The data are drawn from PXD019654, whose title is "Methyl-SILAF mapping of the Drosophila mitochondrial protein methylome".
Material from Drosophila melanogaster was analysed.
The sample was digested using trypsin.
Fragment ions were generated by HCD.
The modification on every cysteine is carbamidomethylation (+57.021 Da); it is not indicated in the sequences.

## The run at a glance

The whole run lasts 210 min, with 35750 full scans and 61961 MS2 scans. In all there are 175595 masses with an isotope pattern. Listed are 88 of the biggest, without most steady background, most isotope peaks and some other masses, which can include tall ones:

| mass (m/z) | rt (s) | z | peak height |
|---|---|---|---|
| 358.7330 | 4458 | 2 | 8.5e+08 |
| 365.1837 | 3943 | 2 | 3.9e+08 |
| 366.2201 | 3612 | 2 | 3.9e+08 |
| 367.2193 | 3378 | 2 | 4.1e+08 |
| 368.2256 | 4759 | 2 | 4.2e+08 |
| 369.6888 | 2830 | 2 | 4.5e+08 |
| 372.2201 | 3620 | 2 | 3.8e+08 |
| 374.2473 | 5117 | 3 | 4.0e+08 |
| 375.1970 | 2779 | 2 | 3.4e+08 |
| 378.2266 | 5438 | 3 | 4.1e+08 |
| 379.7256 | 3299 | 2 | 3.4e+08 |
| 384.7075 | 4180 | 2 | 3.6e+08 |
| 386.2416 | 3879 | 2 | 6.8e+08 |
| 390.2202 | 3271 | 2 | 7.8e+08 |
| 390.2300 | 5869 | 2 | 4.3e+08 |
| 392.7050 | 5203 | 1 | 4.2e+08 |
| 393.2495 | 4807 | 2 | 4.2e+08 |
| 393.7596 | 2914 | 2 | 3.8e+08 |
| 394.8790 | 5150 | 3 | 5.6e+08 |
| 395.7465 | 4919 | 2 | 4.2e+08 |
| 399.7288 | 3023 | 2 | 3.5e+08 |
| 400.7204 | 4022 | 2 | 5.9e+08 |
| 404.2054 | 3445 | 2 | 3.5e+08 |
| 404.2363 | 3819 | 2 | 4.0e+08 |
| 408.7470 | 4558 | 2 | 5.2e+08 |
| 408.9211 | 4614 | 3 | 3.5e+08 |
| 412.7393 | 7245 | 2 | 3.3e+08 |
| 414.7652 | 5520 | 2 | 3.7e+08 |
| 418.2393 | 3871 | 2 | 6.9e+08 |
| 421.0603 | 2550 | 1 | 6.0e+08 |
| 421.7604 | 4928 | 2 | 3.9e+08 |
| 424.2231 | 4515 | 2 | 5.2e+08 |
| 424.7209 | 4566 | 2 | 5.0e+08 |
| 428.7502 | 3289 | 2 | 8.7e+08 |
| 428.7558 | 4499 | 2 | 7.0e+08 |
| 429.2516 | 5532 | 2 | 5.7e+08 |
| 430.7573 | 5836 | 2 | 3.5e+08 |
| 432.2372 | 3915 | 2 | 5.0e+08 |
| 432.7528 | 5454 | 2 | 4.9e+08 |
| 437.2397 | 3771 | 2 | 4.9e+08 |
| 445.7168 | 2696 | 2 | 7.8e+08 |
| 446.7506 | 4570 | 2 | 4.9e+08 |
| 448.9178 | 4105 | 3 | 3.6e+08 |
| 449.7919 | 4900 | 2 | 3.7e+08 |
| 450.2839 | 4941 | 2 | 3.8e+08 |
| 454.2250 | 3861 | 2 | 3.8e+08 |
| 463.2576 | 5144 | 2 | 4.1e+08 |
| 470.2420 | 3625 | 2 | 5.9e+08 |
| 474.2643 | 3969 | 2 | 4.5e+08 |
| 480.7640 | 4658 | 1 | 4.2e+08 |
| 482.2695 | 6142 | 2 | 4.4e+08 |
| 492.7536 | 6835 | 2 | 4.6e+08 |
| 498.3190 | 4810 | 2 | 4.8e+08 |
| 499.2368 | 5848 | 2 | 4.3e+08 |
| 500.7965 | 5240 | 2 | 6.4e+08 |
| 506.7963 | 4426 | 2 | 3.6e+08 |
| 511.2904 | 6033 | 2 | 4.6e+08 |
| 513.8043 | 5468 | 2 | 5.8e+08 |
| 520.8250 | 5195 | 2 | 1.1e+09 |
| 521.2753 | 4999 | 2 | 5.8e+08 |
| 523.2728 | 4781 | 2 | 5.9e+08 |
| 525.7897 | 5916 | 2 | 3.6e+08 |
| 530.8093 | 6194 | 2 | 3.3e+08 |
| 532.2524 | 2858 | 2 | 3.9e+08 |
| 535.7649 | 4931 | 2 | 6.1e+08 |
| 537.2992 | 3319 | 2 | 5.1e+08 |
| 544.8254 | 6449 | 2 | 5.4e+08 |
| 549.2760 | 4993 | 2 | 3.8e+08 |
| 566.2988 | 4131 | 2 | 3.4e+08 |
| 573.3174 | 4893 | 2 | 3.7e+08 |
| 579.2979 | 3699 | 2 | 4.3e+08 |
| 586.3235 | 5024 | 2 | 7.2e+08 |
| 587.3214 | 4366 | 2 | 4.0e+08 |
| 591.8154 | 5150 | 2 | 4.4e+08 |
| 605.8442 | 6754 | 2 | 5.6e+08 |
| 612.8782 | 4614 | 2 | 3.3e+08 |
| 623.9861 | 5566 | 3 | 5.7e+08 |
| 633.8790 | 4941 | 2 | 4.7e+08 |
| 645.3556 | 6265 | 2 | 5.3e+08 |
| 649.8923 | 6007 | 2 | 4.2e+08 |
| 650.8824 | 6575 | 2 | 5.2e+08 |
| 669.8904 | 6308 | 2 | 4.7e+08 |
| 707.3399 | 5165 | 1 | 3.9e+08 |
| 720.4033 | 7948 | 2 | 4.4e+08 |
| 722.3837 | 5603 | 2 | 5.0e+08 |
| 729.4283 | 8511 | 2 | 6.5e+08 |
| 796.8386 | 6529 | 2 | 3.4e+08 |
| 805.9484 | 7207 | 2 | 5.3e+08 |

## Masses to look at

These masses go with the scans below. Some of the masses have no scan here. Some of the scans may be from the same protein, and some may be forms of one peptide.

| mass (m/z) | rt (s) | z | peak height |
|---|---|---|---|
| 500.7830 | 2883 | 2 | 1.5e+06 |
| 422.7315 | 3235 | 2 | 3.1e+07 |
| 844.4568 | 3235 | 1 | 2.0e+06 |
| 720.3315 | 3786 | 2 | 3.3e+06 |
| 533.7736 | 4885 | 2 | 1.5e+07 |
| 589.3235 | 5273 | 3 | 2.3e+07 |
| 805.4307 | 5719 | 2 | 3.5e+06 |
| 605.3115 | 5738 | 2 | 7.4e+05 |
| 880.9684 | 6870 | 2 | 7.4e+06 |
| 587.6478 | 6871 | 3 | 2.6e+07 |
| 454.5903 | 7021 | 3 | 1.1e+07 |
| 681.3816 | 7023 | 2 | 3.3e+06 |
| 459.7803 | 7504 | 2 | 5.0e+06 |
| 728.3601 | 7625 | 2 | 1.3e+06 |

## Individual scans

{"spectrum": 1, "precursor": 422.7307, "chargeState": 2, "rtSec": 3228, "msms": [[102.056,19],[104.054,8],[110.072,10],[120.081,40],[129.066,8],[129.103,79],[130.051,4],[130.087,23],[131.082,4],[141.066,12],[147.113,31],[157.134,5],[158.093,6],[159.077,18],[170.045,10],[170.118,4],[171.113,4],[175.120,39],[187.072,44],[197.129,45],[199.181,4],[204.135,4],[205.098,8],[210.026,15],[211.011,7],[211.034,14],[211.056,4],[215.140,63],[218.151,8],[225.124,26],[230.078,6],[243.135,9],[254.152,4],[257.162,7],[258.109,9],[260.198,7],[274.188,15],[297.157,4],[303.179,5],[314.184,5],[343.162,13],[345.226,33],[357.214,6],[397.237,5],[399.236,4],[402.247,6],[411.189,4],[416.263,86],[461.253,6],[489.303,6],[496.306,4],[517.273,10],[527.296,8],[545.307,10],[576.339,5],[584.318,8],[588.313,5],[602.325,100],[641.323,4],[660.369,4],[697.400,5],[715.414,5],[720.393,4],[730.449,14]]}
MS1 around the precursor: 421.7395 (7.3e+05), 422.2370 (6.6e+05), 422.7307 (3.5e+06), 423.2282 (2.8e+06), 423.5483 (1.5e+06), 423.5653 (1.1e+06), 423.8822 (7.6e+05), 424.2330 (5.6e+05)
What each peak is: 602.325 = y6; 416.263 = y4; 215.140 = a2; 187.072 = internal GE; 175.120 = y1; 345.226 = y3; 225.124 = b2-H2O; 102.056 = a1; 159.077 = internal GE-CO; 274.188 = y2; 545.307 = y5; 258.109 = internal GEA; 243.135 = b2; 584.318 = y6-H2O; 527.296 = y5-H2O; 257.162 = y2-NH3; 158.093 = y1-NH3; 715.414 = y7; 697.400 = y7-H2O; 171.113 = internal LG; 411.189 = b4-H2O; 399.236 = y4-NH3
Ranking:
* ELGEAAVR | very strong

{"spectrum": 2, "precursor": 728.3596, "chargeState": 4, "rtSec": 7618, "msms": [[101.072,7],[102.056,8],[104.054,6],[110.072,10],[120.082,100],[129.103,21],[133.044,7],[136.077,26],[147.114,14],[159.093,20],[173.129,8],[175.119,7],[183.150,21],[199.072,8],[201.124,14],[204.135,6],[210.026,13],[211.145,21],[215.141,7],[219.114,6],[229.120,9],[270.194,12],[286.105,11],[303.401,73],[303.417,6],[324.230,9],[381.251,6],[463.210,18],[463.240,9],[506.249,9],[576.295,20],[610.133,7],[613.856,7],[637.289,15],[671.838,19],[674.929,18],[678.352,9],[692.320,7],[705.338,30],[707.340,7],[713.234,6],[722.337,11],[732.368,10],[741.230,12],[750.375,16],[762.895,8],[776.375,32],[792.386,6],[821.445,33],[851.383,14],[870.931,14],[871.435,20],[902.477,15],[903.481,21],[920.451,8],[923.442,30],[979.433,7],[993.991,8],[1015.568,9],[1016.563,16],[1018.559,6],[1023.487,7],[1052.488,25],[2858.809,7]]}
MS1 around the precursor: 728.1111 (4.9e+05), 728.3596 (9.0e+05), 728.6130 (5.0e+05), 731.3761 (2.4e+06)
What each peak is: 120.082 = immonium F; 821.445 = b8; 776.375 = y6; 923.442 = y7; 705.338 = y5; 136.077 = immonium Y; 1052.488 = y8; 576.295 = y4; 871.435 = b17-H2O^2 13C; 671.838 = b13^2; 463.210 = y3; 870.931 = b17-H2O^2; 201.124 = internal LS; 110.072 = immonium H; 229.120 = internal VE; 102.056 = immonium E; 173.129 = internal LS-CO; 762.895 = b15-H2O^2; 993.991 = b19^2; 101.072 = immonium Q; 133.044 = immonium C(cam); 175.119 = y1; 219.114 = internal FA
Ranking:
* RSGAQAIHPGYGFLSESVEFAELCQR isolated at M+1 | strong

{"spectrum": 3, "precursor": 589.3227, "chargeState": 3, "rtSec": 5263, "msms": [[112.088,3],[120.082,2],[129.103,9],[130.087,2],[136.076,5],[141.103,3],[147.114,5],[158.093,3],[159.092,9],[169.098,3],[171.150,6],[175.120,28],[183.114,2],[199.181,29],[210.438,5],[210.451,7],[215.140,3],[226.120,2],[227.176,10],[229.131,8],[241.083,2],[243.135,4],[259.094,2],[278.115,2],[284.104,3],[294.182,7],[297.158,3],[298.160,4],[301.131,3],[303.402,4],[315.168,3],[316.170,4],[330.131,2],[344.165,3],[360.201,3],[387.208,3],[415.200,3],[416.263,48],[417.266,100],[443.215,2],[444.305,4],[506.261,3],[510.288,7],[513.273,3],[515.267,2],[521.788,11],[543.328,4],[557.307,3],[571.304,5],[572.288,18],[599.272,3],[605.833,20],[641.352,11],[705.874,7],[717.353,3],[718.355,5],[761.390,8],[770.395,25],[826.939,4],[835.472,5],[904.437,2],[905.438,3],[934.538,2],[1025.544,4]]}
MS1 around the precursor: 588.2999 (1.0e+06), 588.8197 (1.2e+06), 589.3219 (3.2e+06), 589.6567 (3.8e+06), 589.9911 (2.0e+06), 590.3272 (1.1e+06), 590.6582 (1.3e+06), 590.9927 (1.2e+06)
What each peak is: 199.181 = a2; 175.120 = y1; 770.395 = y14^2; 605.833 = y11^2; 641.352 = y12^2; 521.788 = y9^2; 227.176 = b2; 761.390 = y14-H2O^2; 705.874 = y13^2; 826.939 = y15^2; 444.305 = y3; 1025.544 = y9-NH3; 557.307 = y10^2; 158.093 = y1-NH3; 112.088 = immonium R-NH3; 513.273 = y9-NH3^2; 599.272 = internal PGLSED; 443.215 = internal IEEA; 226.120 = internal APG; 330.131 = internal EEA
Ranking:
* IIEEAPAPGLSEDLRR | very strong

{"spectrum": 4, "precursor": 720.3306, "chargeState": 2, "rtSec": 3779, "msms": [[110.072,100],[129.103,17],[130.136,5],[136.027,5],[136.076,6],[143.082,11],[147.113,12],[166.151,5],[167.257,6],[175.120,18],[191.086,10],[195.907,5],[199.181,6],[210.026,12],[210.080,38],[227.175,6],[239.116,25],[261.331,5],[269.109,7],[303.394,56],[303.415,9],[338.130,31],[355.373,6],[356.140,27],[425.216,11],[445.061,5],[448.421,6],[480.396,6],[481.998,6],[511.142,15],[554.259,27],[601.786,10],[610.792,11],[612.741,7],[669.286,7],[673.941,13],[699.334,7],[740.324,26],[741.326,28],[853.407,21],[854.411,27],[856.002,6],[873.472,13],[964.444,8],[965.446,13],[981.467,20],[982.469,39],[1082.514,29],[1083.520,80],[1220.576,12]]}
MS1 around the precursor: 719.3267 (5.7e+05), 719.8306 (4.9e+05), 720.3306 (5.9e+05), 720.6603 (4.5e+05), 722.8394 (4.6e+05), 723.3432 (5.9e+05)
What each peak is: 110.072 = immonium H; 1083.520 = y9 13C; 982.469 = y8 13C; 338.130 = b3-H2O; 1082.514 = y9; 741.326 = y6 13C; 356.140 = b3; 554.259 = y4; 854.411 = y7 13C; 740.324 = y6; 853.407 = y7; 981.467 = y8; 175.120 = y1; 965.446 = y8-NH3 13C; 425.216 = y3; 191.086 = a2; 964.444 = y8-NH3; 669.286 = y5; 136.076 = immonium Y
Ranking:
* SMHTQLADESYR isolated at M+2 | very strong

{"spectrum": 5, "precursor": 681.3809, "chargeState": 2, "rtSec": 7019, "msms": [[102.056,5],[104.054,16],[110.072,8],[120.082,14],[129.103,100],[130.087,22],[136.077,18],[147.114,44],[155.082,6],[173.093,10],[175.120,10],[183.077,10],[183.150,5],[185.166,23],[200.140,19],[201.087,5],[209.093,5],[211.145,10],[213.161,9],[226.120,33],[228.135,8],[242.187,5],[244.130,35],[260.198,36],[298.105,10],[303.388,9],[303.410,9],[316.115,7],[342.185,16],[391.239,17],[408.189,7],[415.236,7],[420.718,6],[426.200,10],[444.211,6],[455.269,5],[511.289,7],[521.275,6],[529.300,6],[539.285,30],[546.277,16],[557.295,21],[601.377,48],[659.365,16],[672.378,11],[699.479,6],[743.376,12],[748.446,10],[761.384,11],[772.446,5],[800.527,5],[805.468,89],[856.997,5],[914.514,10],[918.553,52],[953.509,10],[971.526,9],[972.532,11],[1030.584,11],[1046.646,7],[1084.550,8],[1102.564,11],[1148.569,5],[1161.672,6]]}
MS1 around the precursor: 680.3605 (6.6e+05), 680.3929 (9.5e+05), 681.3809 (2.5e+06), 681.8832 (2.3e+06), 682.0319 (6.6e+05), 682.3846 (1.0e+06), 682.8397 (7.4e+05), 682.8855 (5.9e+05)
What each peak is: 129.103 = y1-H2O; 805.468 = y7; 918.553 = y8; 601.377 = y5; 147.114 = y1; 260.198 = y2; 244.130 = internal DK; 539.285 = b5-H2O; 130.087 = y1-NH3; 557.295 = b5; 391.239 = y3; 342.185 = internal PLM; 104.054 = immonium M; 120.082 = immonium F; 743.376 = b7-H2O; 672.378 = p-H2O^2; 761.384 = b7; 1102.564 = b10; 173.093 = a2; 426.200 = b4-H2O; 298.105 = b3-H2O; 211.145 = internal PL; 183.077 = b2-H2O; 953.509 = b9-H2O; 748.446 = y6; 971.526 = b9; 1084.550 = b10-H2O; 1046.646 = y9; 415.236 = internal IGFP; 316.115 = b3; 420.718 = b8-H2O^2; 529.300 = a5; 444.211 = b4; 1161.672 = y10; 455.269 = internal PLMI; 242.187 = y2-H2O; 201.087 = b2; 183.150 = internal PL-CO; 102.056 = a1
Ranking:
* EADKIGFPLMIK | very strong

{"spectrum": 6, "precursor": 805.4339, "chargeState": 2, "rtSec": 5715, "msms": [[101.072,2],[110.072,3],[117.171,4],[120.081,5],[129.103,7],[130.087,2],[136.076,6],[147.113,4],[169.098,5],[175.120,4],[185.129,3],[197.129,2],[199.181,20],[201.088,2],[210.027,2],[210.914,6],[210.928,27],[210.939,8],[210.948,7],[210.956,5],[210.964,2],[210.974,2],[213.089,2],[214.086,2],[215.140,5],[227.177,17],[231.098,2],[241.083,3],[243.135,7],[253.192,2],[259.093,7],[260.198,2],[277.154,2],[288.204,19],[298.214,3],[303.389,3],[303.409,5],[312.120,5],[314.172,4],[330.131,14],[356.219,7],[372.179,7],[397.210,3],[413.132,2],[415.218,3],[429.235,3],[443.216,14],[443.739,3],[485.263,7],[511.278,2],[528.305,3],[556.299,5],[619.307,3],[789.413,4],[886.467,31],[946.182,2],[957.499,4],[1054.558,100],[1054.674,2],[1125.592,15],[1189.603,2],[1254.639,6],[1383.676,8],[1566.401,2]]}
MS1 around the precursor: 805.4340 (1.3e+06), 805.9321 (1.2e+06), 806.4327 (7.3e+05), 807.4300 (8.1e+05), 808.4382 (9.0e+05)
Relative to scan 3, this peptide measures about 156.09 Da lighter. Shared peaks include scan 3's b2 and y1. Shifted by that mass, divided by the ion's charge: scan 3's y3 to 288.204 (y2 here), y9^2 to 443.739 (y8^2 here).
What each peak is: 1054.558 = y10; 886.467 = y8; 199.181 = a2; 288.204 = y2; 227.177 = b2; 1125.592 = y11; 443.216 = internal IEEA; 330.131 = internal EEA; 1383.676 = y13; 485.263 = b4; 356.219 = b3; 243.135 = internal IE; 259.093 = internal EE; 372.179 = internal IEE; 1254.639 = y12; 312.120 = internal EEA-H2O; 556.299 = b5; 215.140 = internal IE-CO; 169.098 = internal AP; 957.499 = y9; 175.120 = y1; 789.413 = y7; 443.739 = y8^2; 619.307 = y5; 528.305 = a5; 241.083 = internal EE-H2O; 231.098 = internal EE-CO; 201.088 = internal EA
Ranking:
* IIEEAPAPGLSEDLR | strong

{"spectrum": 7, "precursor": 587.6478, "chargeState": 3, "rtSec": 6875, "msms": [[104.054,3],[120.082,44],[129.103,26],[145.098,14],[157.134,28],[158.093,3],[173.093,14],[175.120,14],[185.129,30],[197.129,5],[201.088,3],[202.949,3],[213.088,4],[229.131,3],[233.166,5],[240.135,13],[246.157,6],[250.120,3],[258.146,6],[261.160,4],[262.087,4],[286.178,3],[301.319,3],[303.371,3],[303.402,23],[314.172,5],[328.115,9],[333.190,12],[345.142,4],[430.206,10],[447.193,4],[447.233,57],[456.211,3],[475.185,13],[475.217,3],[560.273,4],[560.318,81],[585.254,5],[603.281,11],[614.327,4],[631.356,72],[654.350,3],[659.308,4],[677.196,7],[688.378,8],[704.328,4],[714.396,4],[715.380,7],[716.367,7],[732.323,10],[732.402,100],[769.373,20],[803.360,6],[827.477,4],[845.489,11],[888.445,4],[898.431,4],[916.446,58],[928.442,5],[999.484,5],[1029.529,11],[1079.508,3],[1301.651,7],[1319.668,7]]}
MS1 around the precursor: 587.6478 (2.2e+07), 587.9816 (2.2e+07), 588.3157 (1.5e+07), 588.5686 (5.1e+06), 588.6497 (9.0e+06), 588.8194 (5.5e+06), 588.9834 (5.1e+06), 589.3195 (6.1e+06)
What each peak is: 732.402 = y7; 560.318 = y5; 631.356 = y6; 916.446 = b8; 447.233 = y4; 120.082 = immonium F; 185.129 = b2; 157.134 = a2; 769.373 = b7; 175.120 = y1; 173.093 = internal TA; 145.098 = internal TA-CO; 475.185 = internal PDDF; 240.135 = internal EK-H2O; 333.190 = y3; 845.489 = y8; 1029.529 = b9; 430.206 = y4-NH3; 328.115 = internal PDD; 1319.668 = y12; 1301.651 = y12-H2O; 715.380 = y7-NH3; 258.146 = internal EK; 246.157 = y2; 314.172 = b3; 714.396 = y7-H2O; 827.477 = y8-H2O; 898.431 = b8-H2O; 888.445 = a8; 213.088 = internal PD; 614.327 = y6-NH3; 261.160 = b5-H2O^2; 158.093 = y1-NH3; 229.131 = y2-NH3; 654.350 = b6; 286.178 = a3; 201.088 = internal AE; 456.211 = internal KPDD
Ranking:
* IAEKPDDFLTALNSAR | very strong

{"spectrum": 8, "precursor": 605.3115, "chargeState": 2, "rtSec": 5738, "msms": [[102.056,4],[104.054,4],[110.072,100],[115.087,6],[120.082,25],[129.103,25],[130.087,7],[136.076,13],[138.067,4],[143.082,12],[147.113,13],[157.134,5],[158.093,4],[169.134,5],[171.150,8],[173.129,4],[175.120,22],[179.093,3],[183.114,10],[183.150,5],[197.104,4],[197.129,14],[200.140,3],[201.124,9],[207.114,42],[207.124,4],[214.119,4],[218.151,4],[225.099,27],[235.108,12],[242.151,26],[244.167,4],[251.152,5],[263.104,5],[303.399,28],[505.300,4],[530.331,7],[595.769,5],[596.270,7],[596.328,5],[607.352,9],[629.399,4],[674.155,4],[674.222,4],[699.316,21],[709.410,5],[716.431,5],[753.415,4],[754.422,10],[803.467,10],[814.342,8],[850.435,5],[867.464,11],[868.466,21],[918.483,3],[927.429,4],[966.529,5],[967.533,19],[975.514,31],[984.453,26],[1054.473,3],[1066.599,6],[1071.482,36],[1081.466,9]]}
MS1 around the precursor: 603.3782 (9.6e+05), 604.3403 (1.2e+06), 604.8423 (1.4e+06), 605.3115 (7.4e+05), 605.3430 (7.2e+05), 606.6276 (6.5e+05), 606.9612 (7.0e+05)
What each peak is: 207.114 = a2; 975.514 = y9; 120.082 = immonium F; 175.120 = y1; 235.108 = b2; 803.467 = y7; 530.331 = y4; 716.431 = y6; 102.056 = immonium E; 629.399 = y5; 158.093 = y1-NH3; 918.483 = y8
Ranking:
* SFGDSSVLLER | very strong
Another precursor seems to contribute: AAVVNFTSSLAK, charge 2, m/z 604.34; its peaks: 143.082 = b2; 147.113 = y1; 218.151 = y2; 242.151 = b3; 505.300 = y5; 753.415 = y7; 867.464 = y8; 966.529 = y9

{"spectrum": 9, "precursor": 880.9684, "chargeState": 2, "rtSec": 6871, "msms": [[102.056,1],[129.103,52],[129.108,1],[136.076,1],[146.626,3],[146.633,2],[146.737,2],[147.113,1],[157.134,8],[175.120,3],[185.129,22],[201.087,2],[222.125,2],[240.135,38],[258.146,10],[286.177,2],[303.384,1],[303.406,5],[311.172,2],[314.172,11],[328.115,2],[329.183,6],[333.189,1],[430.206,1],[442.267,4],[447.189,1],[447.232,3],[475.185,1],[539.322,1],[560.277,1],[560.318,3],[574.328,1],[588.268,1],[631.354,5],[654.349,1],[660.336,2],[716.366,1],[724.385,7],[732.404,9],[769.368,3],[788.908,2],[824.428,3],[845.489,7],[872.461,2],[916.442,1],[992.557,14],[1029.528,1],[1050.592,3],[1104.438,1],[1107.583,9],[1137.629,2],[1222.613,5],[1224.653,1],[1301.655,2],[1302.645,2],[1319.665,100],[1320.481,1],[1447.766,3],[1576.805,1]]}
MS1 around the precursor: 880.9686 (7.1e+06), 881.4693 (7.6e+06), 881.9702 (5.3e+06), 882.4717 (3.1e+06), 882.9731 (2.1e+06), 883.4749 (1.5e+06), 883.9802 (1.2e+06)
The same neutral mass as scan 7, at another charge and at about the same time. Recurring here: scan 7's y1, y3, y4, y5, y6, y7, y8 and y12.
What each peak is: 1319.665 = y12; 240.135 = internal EK-H2O; 185.129 = b2; 992.557 = y9; 314.172 = b3; 258.146 = internal EK; 1107.583 = y10; 732.404 = y7; 157.134 = a2; 724.385 = y13^2; 845.489 = y8; 329.183 = internal AEK; 1222.613 = y11; 631.354 = y6; 442.267 = b4; 447.232 = y4; 824.428 = y15^2; 175.120 = y1; 560.318 = y5; 1447.766 = y13; 1302.645 = y12-NH3; 872.461 = p-NH3^2; 201.087 = internal AE; 311.172 = internal AEK-H2O; 660.336 = y12^2; 1301.655 = y12-H2O; 286.177 = a3; 328.115 = internal PDD; 788.908 = y14^2; 102.056 = immonium E; 654.349 = b6; 475.185 = internal PDDF; 1029.528 = b9; 588.268 = internal PDDFL; 333.189 = y3; 916.442 = b8; 1576.805 = y14; 430.206 = y4-NH3; 539.322 = b5
Ranking:
* IAEKPDDFLTALNSAR | very strong

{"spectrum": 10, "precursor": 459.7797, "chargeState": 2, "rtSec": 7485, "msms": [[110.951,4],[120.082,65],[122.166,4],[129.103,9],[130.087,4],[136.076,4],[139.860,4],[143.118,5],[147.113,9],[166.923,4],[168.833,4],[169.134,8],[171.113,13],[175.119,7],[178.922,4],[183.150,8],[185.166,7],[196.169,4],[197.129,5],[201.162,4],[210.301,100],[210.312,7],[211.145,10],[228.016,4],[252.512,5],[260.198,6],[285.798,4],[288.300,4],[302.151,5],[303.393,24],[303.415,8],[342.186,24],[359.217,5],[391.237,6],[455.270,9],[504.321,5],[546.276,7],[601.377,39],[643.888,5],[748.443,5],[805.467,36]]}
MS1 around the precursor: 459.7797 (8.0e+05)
Relative to scan 5, this peptide measures about 443.20 Da lighter. The peaks in common include that scan's y1, y2, y3, y5, y6 and y7.
What each peak is: 120.082 = immonium F; 601.377 = y5; 805.467 = y7; 342.186 = internal PLM; 171.113 = b2; 147.113 = y1; 129.103 = y1-H2O; 455.270 = internal PLMI; 391.237 = y3; 260.198 = y2; 143.118 = a2; 504.321 = y4; 748.443 = y6; 302.151 = internal GFP; 130.087 = y1-NH3
Ranking:
* IGFPLMIK | very strong

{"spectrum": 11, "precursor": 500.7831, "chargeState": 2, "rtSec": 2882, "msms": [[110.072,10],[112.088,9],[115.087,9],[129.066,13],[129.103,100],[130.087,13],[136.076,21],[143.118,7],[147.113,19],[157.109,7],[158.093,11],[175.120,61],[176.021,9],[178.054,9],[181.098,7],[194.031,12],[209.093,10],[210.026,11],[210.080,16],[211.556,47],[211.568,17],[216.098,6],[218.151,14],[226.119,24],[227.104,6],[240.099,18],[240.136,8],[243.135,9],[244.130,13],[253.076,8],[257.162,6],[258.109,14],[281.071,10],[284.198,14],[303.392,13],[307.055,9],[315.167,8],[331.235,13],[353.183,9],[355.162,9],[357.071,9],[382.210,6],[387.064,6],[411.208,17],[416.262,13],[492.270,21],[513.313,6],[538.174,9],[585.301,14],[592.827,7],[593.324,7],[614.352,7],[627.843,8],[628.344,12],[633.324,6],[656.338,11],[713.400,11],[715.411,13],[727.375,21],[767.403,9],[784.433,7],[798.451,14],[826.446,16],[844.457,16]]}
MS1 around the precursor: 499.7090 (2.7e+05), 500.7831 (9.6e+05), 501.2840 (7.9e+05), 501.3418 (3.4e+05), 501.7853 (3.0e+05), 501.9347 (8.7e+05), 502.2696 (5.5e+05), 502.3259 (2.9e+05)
Relative to scan 1, this peptide measures about 156.10 Da heavier. The peaks in common include that scan's y1, y4 and y7.
What each peak is: 175.120 = y1; 727.375 = b7; 492.270 = p-NH3^2; 240.099 = internal GEA-H2O; 844.457 = y8; 826.446 = b8; 798.451 = a8; 258.109 = internal GEA; 585.301 = b5; 416.262 = y4; 715.411 = y7; 628.344 = a6; 158.093 = y1-NH3; 656.338 = b6; 112.088 = immonium R-NH3; 157.109 = y1-H2O; 382.210 = b3-NH3; 257.162 = y2-NH3
Ranking:
* RELGEAAVR | very strong

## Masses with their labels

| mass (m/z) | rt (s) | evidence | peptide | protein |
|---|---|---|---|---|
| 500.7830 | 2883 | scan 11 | RELGEAAVR | Mccc1 |
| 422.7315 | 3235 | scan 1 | ELGEAAVR | Mccc1 |
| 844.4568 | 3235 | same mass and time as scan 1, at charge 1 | ELGEAAVR | Mccc1 |
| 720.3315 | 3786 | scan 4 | SMHTQLADESYR isolated at M+2 | Mccc1 |
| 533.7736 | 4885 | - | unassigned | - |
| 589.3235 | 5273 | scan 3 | IIEEAPAPGLSEDLRR | Mccc1 |
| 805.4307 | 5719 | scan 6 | IIEEAPAPGLSEDLR | Mccc1 |
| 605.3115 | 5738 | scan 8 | SFGDSSVLLER | Mccc1 |
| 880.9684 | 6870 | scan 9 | IAEKPDDFLTALNSAR | Mccc1 |
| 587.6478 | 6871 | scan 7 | IAEKPDDFLTALNSAR | Mccc1 |
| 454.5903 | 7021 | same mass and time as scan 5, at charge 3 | EADKIGFPLMIK | Mccc1 |
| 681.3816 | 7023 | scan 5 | EADKIGFPLMIK | Mccc1 |
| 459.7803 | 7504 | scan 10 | IGFPLMIK | Mccc1 |
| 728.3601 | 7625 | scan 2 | RSGAQAIHPGYGFLSESVEFAELCQR isolated at M+1 | Mccc1 |

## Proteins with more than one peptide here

- Scans 1, 2, 3, 4, 5, 6, 7, 8, 9, 10 and 11: 10 peptides of GM14617p (Mccc1, Q9V9T5). These scans cover residues 64-75, 97-122, 172-183, 195-210, 216-226 and 263-286 of its 698 residues.